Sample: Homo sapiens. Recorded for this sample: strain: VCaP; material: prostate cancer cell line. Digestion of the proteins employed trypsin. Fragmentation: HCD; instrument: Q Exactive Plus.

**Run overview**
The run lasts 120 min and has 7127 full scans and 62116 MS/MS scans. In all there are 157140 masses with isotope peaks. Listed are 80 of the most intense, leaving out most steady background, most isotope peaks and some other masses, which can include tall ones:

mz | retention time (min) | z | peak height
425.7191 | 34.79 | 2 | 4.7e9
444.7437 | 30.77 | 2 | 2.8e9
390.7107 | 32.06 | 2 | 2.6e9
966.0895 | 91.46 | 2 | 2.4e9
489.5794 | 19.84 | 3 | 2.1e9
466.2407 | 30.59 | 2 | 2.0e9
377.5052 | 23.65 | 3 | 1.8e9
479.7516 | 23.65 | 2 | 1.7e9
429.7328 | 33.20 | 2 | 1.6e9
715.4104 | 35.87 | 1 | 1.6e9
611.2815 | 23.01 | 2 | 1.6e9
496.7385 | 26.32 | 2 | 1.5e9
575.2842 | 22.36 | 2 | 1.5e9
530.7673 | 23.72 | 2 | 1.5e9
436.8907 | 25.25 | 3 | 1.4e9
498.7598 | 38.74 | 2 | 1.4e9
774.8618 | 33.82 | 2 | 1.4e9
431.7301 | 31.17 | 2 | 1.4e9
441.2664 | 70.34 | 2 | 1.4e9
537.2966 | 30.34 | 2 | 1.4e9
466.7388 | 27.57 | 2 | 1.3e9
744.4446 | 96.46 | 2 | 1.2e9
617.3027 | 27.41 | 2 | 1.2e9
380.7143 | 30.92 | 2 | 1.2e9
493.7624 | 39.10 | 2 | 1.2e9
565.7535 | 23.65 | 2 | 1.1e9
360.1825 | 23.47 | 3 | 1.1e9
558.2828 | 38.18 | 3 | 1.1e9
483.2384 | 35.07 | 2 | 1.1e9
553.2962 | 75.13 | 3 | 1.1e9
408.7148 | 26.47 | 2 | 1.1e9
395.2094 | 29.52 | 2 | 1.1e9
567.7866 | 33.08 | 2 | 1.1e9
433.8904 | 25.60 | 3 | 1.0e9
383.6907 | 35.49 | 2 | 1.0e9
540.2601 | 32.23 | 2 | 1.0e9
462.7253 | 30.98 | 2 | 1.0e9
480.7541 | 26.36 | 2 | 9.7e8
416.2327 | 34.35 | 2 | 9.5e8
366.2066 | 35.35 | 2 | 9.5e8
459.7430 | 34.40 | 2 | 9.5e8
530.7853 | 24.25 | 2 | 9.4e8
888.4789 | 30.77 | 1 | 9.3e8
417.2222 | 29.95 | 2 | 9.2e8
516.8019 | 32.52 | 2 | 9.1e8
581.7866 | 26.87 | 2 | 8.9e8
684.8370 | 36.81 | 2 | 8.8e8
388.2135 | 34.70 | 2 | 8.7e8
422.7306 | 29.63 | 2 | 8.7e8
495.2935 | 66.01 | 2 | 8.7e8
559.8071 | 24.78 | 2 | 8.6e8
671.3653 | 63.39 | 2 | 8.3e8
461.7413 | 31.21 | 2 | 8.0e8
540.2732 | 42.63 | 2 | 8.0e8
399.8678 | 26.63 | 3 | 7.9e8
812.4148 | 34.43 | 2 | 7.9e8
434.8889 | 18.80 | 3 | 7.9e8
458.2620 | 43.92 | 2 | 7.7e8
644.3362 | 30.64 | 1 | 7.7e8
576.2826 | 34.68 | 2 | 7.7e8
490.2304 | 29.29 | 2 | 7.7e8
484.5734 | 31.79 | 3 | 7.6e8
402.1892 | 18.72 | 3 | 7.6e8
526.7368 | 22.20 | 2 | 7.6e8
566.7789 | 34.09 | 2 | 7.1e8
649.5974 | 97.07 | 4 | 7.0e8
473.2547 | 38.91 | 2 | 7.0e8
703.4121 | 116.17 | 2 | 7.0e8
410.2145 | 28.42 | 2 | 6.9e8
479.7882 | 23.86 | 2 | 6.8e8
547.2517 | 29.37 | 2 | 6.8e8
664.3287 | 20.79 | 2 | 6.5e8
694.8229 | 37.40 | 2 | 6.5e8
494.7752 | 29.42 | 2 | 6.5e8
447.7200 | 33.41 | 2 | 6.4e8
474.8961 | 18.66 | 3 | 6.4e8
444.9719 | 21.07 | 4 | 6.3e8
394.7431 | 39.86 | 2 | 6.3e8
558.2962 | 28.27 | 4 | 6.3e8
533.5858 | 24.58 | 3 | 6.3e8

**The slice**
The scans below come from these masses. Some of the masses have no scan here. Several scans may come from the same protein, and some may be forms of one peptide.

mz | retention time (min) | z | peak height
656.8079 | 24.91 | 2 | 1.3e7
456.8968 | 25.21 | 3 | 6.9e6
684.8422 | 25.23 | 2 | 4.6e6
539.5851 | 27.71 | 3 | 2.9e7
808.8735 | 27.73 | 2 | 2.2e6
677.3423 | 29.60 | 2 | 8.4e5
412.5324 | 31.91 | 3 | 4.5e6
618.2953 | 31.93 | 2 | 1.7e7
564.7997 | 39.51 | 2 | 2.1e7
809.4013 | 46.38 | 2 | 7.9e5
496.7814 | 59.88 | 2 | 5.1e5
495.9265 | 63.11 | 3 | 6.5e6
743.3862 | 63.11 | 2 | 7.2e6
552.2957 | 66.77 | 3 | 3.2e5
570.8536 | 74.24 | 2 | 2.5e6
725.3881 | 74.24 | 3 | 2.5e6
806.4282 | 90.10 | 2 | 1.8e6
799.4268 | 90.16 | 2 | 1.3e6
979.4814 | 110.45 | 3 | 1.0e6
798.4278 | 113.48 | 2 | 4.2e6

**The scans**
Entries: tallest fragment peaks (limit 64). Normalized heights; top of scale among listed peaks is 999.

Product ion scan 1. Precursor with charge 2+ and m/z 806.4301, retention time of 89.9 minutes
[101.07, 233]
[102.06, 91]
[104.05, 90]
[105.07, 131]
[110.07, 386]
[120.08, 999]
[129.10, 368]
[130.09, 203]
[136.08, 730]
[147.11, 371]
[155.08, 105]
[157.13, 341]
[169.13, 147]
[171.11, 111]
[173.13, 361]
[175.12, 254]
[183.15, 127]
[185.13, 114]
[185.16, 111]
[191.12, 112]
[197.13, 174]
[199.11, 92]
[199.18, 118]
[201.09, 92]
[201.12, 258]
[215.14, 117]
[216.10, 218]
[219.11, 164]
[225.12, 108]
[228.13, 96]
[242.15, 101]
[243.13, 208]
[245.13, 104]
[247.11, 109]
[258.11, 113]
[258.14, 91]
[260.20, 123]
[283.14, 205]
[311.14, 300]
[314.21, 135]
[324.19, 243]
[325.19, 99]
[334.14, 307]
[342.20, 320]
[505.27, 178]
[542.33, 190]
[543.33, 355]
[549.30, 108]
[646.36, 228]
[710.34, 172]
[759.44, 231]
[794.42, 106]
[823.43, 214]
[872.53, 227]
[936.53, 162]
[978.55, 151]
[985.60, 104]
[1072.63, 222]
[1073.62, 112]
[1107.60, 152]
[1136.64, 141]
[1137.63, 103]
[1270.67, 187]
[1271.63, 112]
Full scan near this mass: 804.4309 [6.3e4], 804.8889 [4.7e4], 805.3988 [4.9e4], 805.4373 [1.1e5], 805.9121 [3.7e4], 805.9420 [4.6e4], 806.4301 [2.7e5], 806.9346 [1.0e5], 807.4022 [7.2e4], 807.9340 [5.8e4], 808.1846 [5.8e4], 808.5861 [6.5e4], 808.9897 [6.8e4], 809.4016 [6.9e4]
Assignment: FADAASLLLSLM(ox)TSR - 90%
Protein: Nuclear pore complex protein Nup85 (NUP85, Q9BW27)
Peaks accounted for: M immonium = 104.05, F immonium = 120.08, y1 = 175.12, a2 = 191.12, b2 = 219.11, y2-17 = 245.13, internal ADA = 258.11, internal SLL = 314.21, b3 = 334.14, y6 = 710.34, y7-64 = 759.44, y7 = 823.43, y8-64 = 872.53, y8 = 936.53, y10-64 = 1072.63, y10 = 1136.64

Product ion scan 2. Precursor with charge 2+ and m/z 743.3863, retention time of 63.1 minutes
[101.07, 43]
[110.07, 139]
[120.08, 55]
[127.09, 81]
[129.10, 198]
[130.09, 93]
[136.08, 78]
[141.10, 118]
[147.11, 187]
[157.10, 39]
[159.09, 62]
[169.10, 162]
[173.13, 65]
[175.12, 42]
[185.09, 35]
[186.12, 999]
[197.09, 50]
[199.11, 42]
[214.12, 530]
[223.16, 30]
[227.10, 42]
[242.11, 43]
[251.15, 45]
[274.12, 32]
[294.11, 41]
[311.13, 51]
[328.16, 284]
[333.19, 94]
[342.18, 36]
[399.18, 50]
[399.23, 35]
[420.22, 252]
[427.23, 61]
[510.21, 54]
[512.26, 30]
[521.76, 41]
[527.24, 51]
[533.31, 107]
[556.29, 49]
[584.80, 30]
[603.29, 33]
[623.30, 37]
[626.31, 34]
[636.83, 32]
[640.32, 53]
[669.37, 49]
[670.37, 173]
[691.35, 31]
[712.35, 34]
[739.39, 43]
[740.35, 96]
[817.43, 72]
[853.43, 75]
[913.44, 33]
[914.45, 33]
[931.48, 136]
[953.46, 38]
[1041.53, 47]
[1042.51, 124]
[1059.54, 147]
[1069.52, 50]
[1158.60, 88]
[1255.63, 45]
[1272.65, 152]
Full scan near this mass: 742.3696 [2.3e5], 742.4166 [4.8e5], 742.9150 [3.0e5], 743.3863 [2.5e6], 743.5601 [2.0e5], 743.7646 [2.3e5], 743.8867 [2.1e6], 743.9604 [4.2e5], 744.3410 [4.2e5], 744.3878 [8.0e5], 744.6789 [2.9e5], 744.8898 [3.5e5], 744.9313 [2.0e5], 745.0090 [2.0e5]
Assignment: NVNVQNFHISWK - 99%
Protein: Alpha-actinin-4 (ACTN4, O43707)
Peaks accounted for: Q immonium = 101.07, H immonium = 110.07, F immonium = 120.08, y1-18 = 129.10, y1-17 = 130.09, y1 = 147.11, W immonium = 159.09, a2 = 186.12, b2-17 = 197.09, b2 = 214.12, internal HI-28 = 223.16, internal HI = 251.15, internal SW = 274.12, b3-17 = 311.13, b3 = 328.16, y2 = 333.19, internal NVQ = 342.18, internal NFH = 399.18, a4 = 399.23, y3 = 420.22, b4 = 427.23, internal NFHI = 512.26, y8-17(2+) = 521.76, internal QNFH = 527.24, y4 = 533.31, y10(2+) = 636.83, y5 = 670.37, y6 = 817.43, y7-17 = 914.45, y7 = 931.48, b8 = 953.46, y8-18 = 1041.53, y8-17 = 1042.51, y8 = 1059.54, y9 = 1158.60, y10-17 = 1255.63, y10 = 1272.65

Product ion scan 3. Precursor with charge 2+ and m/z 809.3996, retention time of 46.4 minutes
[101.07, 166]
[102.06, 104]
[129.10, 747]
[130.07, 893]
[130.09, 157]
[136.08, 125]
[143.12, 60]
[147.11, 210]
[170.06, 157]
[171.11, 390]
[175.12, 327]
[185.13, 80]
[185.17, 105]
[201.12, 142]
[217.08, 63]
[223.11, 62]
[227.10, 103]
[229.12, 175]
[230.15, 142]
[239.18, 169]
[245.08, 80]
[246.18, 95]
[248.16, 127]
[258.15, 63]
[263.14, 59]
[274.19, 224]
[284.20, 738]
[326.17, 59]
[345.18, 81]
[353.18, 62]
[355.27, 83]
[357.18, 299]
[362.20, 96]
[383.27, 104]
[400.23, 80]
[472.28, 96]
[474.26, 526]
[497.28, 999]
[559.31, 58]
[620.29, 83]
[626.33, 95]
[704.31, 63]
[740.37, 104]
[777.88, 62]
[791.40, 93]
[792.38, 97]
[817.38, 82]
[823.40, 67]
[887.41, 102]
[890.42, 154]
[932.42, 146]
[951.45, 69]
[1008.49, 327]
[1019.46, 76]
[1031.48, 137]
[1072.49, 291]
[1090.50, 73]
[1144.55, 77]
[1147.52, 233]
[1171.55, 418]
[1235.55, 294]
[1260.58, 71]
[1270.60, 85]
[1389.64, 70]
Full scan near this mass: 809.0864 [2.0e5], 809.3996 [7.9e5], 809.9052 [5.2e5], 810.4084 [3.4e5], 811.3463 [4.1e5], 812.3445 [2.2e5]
Assignment: TKDEIVDIDDPETK - 90%
Protein: Transient receptor potential cation channel subfamily M member 7 (TRPM7, Q96QT4)
Peaks accounted for: E immonium = 102.06, y1-18 = 129.10, y1-17 = 130.09, y1 = 147.11, b2 = 230.15, y2 = 248.16, b3 = 345.18, y4 = 474.26, y6 = 704.31, y7 = 817.38, y8 = 932.42, y9 = 1031.48, b10 = 1144.55
Another precursor seems to contribute: VALVYGQM(ox)NEPPGAR, charge 2, m/z 809.41; its peaks: b2 = 171.11, y1 = 175.12, b3 = 284.20, b4 = 383.27, y4 = 400.23, y5 = 497.28, y6 = 626.33, y7 = 740.37, y8 = 887.41, y10 = 1072.49, y11 = 1235.55

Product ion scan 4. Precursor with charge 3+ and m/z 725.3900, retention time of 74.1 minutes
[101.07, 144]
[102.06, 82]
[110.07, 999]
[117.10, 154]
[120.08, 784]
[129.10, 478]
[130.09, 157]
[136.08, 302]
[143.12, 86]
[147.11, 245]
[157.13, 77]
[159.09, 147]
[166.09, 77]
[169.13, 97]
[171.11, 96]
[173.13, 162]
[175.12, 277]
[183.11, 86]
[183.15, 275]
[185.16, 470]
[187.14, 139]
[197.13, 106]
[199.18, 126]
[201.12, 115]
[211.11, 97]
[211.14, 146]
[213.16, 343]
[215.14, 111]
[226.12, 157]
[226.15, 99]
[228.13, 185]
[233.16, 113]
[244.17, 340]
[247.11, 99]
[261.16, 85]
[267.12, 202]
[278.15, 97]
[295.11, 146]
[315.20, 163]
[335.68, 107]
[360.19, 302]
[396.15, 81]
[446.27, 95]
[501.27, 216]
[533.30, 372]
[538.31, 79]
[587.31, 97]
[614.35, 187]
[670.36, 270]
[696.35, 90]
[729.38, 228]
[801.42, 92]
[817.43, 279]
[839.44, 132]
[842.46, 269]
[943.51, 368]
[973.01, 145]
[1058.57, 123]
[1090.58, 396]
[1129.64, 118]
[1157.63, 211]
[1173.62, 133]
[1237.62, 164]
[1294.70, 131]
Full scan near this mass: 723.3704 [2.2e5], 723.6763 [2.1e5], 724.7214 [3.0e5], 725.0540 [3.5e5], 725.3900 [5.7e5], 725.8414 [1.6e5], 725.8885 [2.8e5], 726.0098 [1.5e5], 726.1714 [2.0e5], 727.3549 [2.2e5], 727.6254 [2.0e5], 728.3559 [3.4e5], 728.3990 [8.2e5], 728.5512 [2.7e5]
Compared with scan 2, the neutral mass is about 688.39 Da heavier. Recurring here: scan 2's y1, y4, y5 and y6.
Assignment: KTAPYKNVNVQNFHISWK - 90%
Protein: Alpha-actinin-4 (ACTN4, O43707)
Peaks accounted for: Q immonium = 101.07, H immonium = 110.07, F immonium = 120.08, y1-18 = 129.10, y1-17 = 130.09, Y immonium = 136.08, y1 = 147.11, W immonium = 159.09, y5(2+) = 335.68, y4 = 533.30, y5 = 670.36, y6 = 817.43, y16(2+) = 973.01

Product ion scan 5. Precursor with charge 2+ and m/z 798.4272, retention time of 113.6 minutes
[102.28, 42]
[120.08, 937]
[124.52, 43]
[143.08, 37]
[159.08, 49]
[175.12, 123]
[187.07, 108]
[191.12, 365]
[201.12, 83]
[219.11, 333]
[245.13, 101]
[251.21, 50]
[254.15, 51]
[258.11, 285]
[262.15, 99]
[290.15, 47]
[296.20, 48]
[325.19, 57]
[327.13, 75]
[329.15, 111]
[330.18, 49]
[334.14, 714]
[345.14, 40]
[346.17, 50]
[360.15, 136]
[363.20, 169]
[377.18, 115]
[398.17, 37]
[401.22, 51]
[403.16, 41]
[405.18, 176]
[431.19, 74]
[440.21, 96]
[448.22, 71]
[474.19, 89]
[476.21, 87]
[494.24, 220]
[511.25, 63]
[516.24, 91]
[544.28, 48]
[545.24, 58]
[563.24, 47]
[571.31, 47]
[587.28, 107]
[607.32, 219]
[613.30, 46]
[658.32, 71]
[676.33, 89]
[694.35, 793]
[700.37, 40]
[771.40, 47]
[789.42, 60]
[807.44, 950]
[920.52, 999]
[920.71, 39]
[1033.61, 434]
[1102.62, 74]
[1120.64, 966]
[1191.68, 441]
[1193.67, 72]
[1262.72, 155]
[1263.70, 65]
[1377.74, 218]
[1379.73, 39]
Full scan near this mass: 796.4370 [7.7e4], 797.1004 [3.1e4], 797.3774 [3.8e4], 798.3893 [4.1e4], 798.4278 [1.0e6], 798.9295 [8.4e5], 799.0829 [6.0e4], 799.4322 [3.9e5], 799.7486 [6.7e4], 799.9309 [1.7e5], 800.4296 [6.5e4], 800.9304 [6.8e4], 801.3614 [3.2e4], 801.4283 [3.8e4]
Compared with scan 1, the neutral mass is about 16.01 Da lighter. Recurring here: scan 1's b2, b3 and y1. Shifted by that mass: that scan's y6 to 694.35, y7 to 807.44, y8 to 920.52, y10 to 1120.64.
Assignment: FADAASLLLSLMTSR - 99%
Protein: Nuclear pore complex protein Nup85 (NUP85, Q9BW27)
Peaks accounted for: F immonium = 120.08, internal AA = 143.08, internal AS = 159.08, y1 = 175.12, internal AD = 187.07, a2 = 191.12, internal SL = 201.12, b2 = 219.11, internal ADA = 258.11, y2 = 262.15, internal ADAA = 329.15, b3 = 334.14, internal DAAS = 345.14, y3-17 = 346.17, y3 = 363.20, a4 = 377.18, b4 = 405.18, a5 = 448.22, b5 = 476.21, y4 = 494.24, b6-18 = 545.24, b6 = 563.24, y5 = 607.32, b7-18 = 658.32, b7 = 676.33, y6 = 694.35, b8-18 = 771.40, b8 = 789.42, y7 = 807.44, y8 = 920.52, y9 = 1033.61, b11 = 1102.62, y10 = 1120.64, y11 = 1191.68, y12 = 1262.72, y13 = 1377.74

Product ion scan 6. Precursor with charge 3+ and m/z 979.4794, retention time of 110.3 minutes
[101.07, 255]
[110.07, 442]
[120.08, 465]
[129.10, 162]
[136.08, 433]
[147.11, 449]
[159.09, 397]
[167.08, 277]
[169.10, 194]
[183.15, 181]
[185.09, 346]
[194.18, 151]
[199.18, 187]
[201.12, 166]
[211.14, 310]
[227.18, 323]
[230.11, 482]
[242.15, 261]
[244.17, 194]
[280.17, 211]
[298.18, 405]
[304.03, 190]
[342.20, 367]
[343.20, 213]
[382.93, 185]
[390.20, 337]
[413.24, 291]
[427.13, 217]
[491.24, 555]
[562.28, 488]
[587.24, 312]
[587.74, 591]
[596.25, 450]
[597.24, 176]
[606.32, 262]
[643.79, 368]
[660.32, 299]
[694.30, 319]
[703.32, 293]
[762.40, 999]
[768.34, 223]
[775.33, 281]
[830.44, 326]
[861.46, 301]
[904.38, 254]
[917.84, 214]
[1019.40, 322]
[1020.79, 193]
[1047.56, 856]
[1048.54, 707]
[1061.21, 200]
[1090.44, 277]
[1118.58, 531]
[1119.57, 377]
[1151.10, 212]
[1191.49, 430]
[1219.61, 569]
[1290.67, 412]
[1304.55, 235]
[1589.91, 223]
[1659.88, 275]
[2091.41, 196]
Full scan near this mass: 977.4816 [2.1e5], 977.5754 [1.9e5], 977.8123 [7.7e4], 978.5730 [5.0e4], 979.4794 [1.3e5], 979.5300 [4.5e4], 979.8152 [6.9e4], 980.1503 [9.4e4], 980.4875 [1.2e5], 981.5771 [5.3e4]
Assignment: RM(ox)QDLDEDATLTQLATAWVSLATGGEK - 99%
Protein: Coatomer subunit epsilon (COPE, O14579)
Peaks accounted for: Q immonium = 101.07, y1-18 = 129.10, y1 = 147.11, W immonium = 159.09, internal SL = 201.12, internal TQ = 230.11, internal QL = 242.15, internal LTQ = 343.20, y4 = 390.20, y5 = 491.24, y6 = 562.28, b10-18(2+) = 587.24, b10(2+) = 596.25, b11-18(2+) = 643.79, b12-18(2+) = 694.30, b12(2+) = 703.32, y8 = 762.40, b6 = 775.33, y9 = 861.46, b7 = 904.38, b8 = 1019.40, b9 = 1090.44, y11 = 1118.58, b10 = 1191.49, y12 = 1219.61, y13 = 1290.67

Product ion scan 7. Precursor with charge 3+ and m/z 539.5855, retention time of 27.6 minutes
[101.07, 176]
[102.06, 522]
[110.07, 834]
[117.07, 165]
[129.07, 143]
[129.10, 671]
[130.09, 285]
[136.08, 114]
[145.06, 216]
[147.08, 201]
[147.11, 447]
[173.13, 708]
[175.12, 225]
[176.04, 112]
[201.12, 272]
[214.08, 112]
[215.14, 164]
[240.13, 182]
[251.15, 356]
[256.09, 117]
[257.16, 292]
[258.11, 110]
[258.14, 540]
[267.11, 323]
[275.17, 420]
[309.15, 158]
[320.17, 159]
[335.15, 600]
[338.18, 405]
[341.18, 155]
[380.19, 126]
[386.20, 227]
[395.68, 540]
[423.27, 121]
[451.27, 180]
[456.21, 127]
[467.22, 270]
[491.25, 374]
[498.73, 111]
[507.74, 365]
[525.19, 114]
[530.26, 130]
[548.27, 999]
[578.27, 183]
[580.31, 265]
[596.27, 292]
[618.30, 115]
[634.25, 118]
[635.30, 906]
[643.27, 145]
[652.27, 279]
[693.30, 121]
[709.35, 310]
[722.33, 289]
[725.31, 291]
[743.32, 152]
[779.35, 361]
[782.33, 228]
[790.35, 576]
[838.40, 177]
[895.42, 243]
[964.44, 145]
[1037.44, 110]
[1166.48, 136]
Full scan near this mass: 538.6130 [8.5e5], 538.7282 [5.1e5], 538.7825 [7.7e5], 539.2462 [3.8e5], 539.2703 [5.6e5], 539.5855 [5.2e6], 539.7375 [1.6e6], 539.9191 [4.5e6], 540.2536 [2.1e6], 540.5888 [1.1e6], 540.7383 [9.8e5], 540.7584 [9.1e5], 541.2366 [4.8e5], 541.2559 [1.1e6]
Assignment: LSLHEEEGSSGSEQK - 99%
Protein: Ankyrin-3 (ANK3, Q12955)
Peaks accounted for: Q immonium = 101.07, E immonium = 102.06, H immonium = 110.07, internal GS-28 = 117.07, y1-18 = 129.10, y1-17 = 130.09, internal GS = 145.06, y1 = 147.11, a2 = 173.13, b2 = 201.12, internal LH = 251.15, y2-18 = 257.16, internal EQ = 258.11, y2-17 = 258.14, internal HE = 267.11, y2 = 275.17, y6-18(2+) = 309.15, internal SLH-18 = 320.17, internal SLH = 338.18, internal LHE = 380.19, y3-18 = 386.20, a4 = 423.27, b4 = 451.27, internal SLHE = 467.22, y4 = 491.25, internal HEEE = 525.19, y5-18 = 530.26, y5 = 548.27, b5 = 580.31, y6 = 635.30, y12-18(2+) = 643.27, y12(2+) = 652.27, b6 = 709.35, y7 = 722.33, y14-18(2+) = 743.32, y8 = 779.35, b7 = 838.40, b8 = 895.42, b9-18 = 964.44, y10 = 1037.44, y11 = 1166.48

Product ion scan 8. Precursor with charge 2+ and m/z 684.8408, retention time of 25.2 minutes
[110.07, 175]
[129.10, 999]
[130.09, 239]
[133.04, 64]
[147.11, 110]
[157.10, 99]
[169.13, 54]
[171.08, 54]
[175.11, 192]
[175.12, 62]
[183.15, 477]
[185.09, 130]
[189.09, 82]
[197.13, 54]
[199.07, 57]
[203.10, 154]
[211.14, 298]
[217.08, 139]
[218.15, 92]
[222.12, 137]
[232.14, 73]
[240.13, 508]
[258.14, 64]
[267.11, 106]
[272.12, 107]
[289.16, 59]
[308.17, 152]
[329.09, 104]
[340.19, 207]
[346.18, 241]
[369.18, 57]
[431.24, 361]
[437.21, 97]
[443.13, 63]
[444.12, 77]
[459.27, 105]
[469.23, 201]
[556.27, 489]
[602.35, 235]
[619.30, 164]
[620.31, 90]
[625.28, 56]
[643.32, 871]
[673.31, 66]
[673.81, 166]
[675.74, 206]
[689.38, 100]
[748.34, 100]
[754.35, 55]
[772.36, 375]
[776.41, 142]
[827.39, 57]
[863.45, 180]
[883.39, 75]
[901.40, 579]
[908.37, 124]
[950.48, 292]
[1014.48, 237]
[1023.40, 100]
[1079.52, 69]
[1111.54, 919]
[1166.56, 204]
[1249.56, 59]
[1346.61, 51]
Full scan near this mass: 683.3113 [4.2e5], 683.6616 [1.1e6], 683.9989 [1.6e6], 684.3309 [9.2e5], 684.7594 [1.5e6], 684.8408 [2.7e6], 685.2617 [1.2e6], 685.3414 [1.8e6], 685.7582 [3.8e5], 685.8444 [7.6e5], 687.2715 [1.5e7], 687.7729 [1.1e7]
Assignment: EKPLEEPDAQGR - 99%
Protein: Death-inducer obliterator 1 (DIDO1, Q9BTC0)
Peaks accounted for: y1 = 175.12, y2 = 232.14, b2-18 = 240.13, b2 = 258.14, internal PLE = 340.19, y4 = 431.24, internal PLEE = 469.23, y10(2+) = 556.27, y11(2+) = 620.31, y6 = 643.32, y7-18 = 754.35, y7 = 772.36, y8-18 = 883.39, y8 = 901.40, y9 = 1014.48, y10 = 1111.54
Another precursor seems to contribute: TTSESSSSPSASLK, charge 2, m/z 684.83; its peaks: y1 = 147.11, b2 = 203.10, y6 = 602.35, y7 = 689.38, y8 = 776.41, y9 = 863.45, y10 = 950.48, y11 = 1079.52, y12 = 1166.56

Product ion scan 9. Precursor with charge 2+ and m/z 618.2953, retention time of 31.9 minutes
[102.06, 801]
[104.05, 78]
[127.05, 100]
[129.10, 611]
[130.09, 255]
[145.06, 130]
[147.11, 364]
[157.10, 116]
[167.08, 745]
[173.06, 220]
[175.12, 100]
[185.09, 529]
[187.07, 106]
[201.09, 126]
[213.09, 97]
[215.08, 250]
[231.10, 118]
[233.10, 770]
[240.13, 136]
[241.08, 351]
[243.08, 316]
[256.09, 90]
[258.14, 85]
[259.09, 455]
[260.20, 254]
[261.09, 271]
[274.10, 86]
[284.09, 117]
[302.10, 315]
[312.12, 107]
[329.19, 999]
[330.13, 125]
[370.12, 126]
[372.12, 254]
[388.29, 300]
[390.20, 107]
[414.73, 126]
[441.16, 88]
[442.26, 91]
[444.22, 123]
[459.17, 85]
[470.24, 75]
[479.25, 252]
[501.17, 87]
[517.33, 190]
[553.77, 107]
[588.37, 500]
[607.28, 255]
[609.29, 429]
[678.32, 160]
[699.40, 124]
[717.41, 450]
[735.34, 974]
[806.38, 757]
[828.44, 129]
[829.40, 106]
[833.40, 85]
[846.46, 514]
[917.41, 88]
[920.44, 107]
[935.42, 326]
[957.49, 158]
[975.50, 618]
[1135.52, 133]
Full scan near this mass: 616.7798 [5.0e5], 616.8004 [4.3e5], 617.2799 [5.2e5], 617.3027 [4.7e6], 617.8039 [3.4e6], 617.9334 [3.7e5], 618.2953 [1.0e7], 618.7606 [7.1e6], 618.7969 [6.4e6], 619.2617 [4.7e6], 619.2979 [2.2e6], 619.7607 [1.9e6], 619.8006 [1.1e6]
Assignment: EMEEEAEKLK - 99%
Protein: Polyadenylate-binding protein 2 (PABPN1, Q86U42) (or a close relative)
Peaks accounted for: a1 = 102.06, M immonium = 104.05, y1-18 = 129.10, y1-17 = 130.09, y1 = 147.11, internal EA = 201.09, internal EE-28 = 231.10, a2 = 233.10, internal EK-18 = 240.13, internal EE-18 = 241.08, b2-18 = 243.08, internal EK = 258.14, internal EE = 259.09, y2 = 260.20, b2 = 261.09, internal EEA-18 = 312.12, internal EEA = 330.13, b3-18 = 372.12, y3 = 388.29, y7-18(2+) = 414.73, internal AEKL = 442.26, internal EEEA = 459.17, y8-18(2+) = 479.25, b4-18 = 501.17, y4 = 517.33, y9(2+) = 553.77, y5 = 588.37, p-18(2+) = 609.29, y6-18 = 699.40, y6 = 717.41, y7-18 = 828.44, y7 = 846.46, y8-18 = 957.49, y8 = 975.50
Another precursor seems to contribute: DGEEAGAYDGPR, charge 2, m/z 618.76; its peaks: b2 = 173.06, y1 = 175.12, b3 = 302.10, y3 = 329.19, y4 = 444.22, y5 = 607.28, y6 = 678.32, y7 = 735.34, y8 = 806.38, y9 = 935.42

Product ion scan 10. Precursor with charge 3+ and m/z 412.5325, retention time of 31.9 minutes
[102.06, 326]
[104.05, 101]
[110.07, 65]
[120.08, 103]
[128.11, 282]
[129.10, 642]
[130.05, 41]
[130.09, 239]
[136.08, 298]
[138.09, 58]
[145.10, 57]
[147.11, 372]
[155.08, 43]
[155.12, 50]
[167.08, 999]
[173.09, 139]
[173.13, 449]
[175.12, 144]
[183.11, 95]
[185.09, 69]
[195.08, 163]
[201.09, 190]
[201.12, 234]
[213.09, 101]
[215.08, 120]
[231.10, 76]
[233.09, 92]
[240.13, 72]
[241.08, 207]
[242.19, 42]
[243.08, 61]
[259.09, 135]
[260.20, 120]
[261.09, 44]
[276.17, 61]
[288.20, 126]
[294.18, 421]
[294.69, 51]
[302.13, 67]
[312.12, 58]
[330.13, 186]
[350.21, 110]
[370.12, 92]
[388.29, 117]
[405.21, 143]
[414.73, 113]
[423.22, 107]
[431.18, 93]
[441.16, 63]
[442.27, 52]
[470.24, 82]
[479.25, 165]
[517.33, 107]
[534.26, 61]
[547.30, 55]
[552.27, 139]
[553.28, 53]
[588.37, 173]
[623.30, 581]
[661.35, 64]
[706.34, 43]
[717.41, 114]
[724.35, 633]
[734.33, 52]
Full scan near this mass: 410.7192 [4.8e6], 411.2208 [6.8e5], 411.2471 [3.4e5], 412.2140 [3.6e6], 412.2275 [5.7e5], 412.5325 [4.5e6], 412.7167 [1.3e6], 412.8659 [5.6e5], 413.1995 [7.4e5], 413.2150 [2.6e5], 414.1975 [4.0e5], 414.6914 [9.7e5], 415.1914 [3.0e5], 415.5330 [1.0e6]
The same neutral mass as scan 9, at another charge and at about the same time. The peaks in common include that scan's b2, y1, y2, y3, y4, y5 and y6.
Assignment: EMEEEAEKLK - 99%
Protein: Polyadenylate-binding protein 2 (PABPN1, Q86U42) (or a close relative)
Peaks accounted for: a1 = 102.06, M immonium = 104.05, y1-18 = 129.10, y1-17 = 130.09, y1 = 147.11, a2 = 233.09, y2-18 = 242.19, b2-18 = 243.08, y2 = 260.20, b2 = 261.09, y5(2+) = 294.69, internal EEA-18 = 312.12, internal EEA = 330.13, y6-18(2+) = 350.21, y3 = 388.29, y7-18(2+) = 414.73, internal AEKL = 442.27, y8-18(2+) = 479.25, y4 = 517.33, y5 = 588.37, y6 = 717.41

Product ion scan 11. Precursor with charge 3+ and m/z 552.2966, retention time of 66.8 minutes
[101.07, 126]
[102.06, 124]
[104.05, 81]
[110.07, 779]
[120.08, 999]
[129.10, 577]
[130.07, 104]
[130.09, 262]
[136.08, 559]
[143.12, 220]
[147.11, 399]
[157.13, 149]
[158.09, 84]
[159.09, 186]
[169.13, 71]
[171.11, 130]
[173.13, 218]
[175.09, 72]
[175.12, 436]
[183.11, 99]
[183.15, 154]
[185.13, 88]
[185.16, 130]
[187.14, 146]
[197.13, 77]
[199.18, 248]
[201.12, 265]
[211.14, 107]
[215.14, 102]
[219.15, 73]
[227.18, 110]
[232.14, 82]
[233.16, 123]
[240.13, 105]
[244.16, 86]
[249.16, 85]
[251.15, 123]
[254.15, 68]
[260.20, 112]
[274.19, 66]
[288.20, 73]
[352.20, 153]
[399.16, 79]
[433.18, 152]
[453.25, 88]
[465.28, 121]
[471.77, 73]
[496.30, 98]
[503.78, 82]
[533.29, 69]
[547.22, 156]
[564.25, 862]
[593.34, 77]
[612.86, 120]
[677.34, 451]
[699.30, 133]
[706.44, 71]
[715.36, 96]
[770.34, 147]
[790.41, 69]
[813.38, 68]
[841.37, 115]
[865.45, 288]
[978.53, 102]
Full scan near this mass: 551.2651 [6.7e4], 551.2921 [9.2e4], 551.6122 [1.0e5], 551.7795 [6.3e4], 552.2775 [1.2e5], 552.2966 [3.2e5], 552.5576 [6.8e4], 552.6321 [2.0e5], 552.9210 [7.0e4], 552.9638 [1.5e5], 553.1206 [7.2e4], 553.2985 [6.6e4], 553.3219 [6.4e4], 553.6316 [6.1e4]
Assignment: TLHLQTGNLLNW(diox)GR - 90%
Protein: Glutamate--cysteine ligase regulatory subunit (GCLM, P48507)
Peaks accounted for: Q immonium = 101.07, H immonium = 110.07, y1-17 = 158.09, W immonium = 159.09, y1 = 175.12, a2 = 187.14, b2-18 = 197.13, b2 = 215.14, y2 = 232.14, b3 = 352.20, y3-17 = 433.18, b4 = 465.28, y4-17 = 547.22, y4 = 564.25, b5 = 593.34, y5 = 677.34, y6 = 790.41, b8 = 865.45, b9 = 978.53

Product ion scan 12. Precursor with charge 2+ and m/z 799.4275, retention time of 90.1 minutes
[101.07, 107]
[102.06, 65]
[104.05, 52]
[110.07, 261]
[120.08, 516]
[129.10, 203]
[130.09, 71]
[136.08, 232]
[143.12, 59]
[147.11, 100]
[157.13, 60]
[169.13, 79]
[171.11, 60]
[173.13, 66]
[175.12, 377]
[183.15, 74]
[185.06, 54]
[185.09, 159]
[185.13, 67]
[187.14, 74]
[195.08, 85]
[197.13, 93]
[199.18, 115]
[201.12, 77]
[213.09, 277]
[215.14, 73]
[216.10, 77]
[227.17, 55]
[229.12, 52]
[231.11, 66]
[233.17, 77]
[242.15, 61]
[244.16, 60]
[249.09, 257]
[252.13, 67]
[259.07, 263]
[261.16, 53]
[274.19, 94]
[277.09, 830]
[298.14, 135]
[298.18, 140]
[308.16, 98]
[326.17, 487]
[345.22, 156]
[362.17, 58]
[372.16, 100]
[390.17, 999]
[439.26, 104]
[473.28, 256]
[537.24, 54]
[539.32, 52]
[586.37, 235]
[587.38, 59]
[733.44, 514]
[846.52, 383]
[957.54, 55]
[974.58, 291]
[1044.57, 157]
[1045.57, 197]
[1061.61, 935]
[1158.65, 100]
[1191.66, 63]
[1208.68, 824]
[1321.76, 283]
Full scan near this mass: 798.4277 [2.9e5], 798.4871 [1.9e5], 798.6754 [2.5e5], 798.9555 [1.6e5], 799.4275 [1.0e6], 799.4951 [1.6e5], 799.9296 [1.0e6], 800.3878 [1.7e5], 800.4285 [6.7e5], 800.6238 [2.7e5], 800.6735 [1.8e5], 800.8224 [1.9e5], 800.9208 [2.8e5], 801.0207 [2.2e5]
Assignment: M(ox)ELFSQLFIQAVR - 99%
Protein: Cancer-related nucleoside-triphosphatase (NTPCR, Q9BSD7)
Peaks accounted for: Q immonium = 101.07, E immonium = 102.06, M immonium = 104.05, F immonium = 120.08, internal AV-28 = 143.12, internal AV = 171.11, y1 = 175.12, b2-64 = 213.09, internal SQ = 216.10, internal LF-28 = 233.17, internal QL = 242.15, a2 = 249.09, b2-18 = 259.07, internal LF = 261.16, y2 = 274.19, b2 = 277.09, b3-64 = 326.17, y3 = 345.22, a3 = 362.17, b3-18 = 372.16, b3 = 390.17, y4 = 473.28, b4 = 537.24, y5 = 586.37, y6 = 733.44, y7 = 846.52, y8-17 = 957.54, y8 = 974.58, y9 = 1061.61, y10-17 = 1191.66, y10 = 1208.68, y11 = 1321.76

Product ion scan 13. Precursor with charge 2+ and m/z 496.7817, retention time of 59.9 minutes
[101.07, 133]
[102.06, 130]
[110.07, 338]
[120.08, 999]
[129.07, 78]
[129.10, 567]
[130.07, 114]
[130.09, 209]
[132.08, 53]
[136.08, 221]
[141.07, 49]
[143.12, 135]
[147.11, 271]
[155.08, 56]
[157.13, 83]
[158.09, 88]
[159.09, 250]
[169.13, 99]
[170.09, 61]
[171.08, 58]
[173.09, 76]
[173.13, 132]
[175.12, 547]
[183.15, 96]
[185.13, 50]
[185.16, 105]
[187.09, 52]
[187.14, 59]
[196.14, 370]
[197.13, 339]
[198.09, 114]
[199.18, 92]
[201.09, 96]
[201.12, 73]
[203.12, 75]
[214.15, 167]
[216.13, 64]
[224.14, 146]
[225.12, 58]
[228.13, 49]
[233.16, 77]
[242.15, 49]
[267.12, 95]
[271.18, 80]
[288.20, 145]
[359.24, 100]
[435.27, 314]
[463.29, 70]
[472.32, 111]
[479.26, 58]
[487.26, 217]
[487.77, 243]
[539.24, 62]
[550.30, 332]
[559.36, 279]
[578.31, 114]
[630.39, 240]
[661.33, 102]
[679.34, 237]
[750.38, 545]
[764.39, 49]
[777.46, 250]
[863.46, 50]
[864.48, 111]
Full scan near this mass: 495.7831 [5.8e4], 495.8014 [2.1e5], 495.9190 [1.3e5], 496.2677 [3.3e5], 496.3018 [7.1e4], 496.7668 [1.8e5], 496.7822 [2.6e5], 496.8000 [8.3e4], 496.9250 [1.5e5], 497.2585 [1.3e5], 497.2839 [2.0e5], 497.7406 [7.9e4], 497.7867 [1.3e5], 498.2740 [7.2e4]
Assignment: QSFASLALR - 99%
Protein: Ankyrin-3 (ANK3, Q12955)
Peaks accounted for: a1 = 101.07, F immonium = 120.08, y1-17 = 158.09, y1 = 175.12, b2-18 = 198.09, y2-17 = 271.18, y2 = 288.20, y3 = 359.24, y4 = 472.32, p-18(2+) = 487.77, y5 = 559.36, y6 = 630.39, y7 = 777.46, y8 = 864.48

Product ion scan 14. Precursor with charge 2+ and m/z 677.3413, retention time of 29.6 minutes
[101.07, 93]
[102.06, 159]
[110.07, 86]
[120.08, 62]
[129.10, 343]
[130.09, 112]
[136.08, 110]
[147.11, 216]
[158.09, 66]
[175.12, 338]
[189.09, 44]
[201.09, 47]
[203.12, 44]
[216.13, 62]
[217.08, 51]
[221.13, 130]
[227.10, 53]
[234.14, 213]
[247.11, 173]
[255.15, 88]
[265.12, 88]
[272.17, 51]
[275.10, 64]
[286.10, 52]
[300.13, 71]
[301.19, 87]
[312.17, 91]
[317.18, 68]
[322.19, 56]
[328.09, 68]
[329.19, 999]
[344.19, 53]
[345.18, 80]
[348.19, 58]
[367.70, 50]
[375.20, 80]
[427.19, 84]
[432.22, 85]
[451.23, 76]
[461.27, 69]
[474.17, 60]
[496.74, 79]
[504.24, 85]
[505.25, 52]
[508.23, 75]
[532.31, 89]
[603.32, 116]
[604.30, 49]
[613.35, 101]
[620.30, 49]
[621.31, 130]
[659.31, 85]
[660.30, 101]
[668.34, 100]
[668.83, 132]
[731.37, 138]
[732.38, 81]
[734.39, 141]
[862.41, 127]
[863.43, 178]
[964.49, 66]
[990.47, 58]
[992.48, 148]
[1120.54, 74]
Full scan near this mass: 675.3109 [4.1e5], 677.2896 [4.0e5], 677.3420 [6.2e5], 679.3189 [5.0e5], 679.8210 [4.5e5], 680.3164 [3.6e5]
Assignment: (fo)-RDHALLEEQSK - 65%
Protein: Alpha-actinin-4 (ACTN4, O43707), if the peptide is right
Peaks accounted for: Q immonium = 101.07, E immonium = 102.06, H immonium = 110.07, y1-18 = 129.10, y1-17 = 130.09, y1 = 147.11, y2-18 = 216.13, y2 = 234.14, b2 = 300.13, internal HAL = 322.19, y3-18 = 344.19, y3-17 = 345.18, b6(2+) = 367.70, b7(2+) = 432.22, b8(2+) = 496.74, b4 = 508.23, y5 = 620.30, b5 = 621.31, p-18(2+) = 668.34, p-17(2+) = 668.83, b6 = 734.39, b7 = 863.43, a8 = 964.49, b8 = 992.48, b9 = 1120.54

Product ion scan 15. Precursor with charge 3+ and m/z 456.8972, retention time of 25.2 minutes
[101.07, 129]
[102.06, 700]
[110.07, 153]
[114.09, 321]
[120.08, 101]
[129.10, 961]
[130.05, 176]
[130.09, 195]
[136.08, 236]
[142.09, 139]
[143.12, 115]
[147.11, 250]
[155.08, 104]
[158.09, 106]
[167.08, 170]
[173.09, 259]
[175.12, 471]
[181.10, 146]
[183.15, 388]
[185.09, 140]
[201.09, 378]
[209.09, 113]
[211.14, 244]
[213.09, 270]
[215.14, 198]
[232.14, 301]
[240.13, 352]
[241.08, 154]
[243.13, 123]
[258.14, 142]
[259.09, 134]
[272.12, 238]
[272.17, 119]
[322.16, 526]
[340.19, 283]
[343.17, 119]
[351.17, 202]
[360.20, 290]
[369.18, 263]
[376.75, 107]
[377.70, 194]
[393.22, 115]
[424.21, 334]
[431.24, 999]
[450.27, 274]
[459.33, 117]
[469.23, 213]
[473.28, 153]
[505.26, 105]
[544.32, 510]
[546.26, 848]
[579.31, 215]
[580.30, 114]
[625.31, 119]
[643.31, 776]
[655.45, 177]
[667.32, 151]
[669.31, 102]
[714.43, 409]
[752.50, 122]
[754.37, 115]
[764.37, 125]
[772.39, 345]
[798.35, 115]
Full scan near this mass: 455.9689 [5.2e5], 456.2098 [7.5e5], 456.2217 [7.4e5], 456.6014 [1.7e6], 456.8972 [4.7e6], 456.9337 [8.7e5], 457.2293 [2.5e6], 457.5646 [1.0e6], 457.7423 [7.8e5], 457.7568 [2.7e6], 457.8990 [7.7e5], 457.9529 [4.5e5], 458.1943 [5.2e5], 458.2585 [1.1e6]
The same neutral mass as scan 8, at another charge and at about the same time. Recurring here: that scan's b2, y1, y2 and y4.
Assignment: EKPLEEPDAQGR - 99%
Protein: Death-inducer obliterator 1 (DIDO1, Q9BTC0)
Peaks accounted for: Q immonium = 101.07, a1 = 102.06, y1-17 = 158.09, y1 = 175.12, y2 = 232.14, b2-18 = 240.13, b2 = 258.14, y6(2+) = 322.16, internal PLE = 340.19, y3 = 360.20, y4 = 431.24, b4-18 = 450.27, internal PLEE = 469.23, y5 = 546.26, b5-18 = 579.31, b5-17 = 580.30, y6-18 = 625.31

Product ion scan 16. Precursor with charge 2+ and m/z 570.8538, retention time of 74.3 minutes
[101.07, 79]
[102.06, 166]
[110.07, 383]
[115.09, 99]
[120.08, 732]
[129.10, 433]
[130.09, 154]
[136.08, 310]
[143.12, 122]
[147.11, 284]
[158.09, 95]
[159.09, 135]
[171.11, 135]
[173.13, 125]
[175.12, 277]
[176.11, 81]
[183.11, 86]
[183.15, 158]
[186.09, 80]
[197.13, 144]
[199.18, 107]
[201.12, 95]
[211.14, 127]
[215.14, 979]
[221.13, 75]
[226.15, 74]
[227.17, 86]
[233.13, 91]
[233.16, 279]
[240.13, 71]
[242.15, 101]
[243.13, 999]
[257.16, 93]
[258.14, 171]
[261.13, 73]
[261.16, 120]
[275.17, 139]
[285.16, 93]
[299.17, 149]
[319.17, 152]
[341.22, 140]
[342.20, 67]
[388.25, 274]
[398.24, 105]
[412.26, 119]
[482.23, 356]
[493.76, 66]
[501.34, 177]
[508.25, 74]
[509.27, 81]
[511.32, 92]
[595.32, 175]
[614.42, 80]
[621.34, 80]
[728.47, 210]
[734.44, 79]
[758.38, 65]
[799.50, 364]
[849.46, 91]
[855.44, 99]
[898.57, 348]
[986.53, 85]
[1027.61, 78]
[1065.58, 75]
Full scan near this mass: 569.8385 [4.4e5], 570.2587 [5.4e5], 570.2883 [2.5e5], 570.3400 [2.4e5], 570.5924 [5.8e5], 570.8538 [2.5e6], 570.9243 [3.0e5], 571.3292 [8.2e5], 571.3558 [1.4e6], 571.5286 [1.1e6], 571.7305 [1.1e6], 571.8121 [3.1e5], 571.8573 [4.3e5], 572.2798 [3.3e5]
Assignment: LEVANLLLQK - 99%
Protein: Ankyrin-3 (ANK3, Q12955)
Peaks accounted for: Q immonium = 101.07, E immonium = 102.06, y1-18 = 129.10, y1-17 = 130.09, y1 = 147.11, a2 = 215.14, b2 = 243.13, y2-18 = 257.16, y2-17 = 258.14, y2 = 275.17, internal VAN = 285.16, internal ANL = 299.17, internal NLL = 341.22, b3 = 342.20, y3 = 388.25, internal VANL = 398.24, internal ANLL = 412.26, y4 = 501.34, b5-18 = 509.27, y5 = 614.42, y6 = 728.47, y7 = 799.50, y8 = 898.57, y9 = 1027.61

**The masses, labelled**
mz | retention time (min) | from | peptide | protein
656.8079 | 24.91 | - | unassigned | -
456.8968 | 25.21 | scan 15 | EKPLEEPDAQGR | DIDO1
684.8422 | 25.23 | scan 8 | EKPLEEPDAQGR | DIDO1
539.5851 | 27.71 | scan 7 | LSLHEEEGSSGSEQK | ANK3
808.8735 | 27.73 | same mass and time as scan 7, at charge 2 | LSLHEEEGSSGSEQK | ANK3
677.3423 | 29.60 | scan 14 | (fo)-RDHALLEEQSK (uncertain) | ACTN4, if the peptide is right
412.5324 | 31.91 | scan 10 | EMEEEAEKLK | PABPN1 (or a close relative)
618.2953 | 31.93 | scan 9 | EMEEEAEKLK | PABPN1 (or a close relative)
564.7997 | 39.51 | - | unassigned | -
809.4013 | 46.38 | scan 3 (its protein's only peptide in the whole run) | TKDEIVDIDDPETK | TRPM7 (rests on one peptide)
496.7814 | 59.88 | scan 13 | QSFASLALR | ANK3
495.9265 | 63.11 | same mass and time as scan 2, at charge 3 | NVNVQNFHISWK | ACTN4
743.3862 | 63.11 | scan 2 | NVNVQNFHISWK | ACTN4
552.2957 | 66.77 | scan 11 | TLHLQTGNLLNW(diox)GR | GCLM
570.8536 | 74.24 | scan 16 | LEVANLLLQK | ANK3
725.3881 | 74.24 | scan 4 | KTAPYKNVNVQNFHISWK | ACTN4
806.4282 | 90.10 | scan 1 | FADAASLLLSLM(ox)TSR | NUP85
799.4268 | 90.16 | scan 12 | M(ox)ELFSQLFIQAVR | NTPCR
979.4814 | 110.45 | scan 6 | RM(ox)QDLDEDATLTQLATAWVSLATGGEK | COPE
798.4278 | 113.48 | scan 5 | FADAASLLLSLMTSR | NUP85

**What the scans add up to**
- Scans 2 and 4: 2 peptides of Alpha-actinin-4 (ACTN4, O43707). These scans cover residues 176-193 of its 911 residues. Scan 14 may belong here too.
- Scans 7, 13 and 16: 3 peptides of Ankyrin-3 (ANK3, Q12955). These scans cover residues 578-587, 1458-1466 and 4341-4355 of its 4377 residues.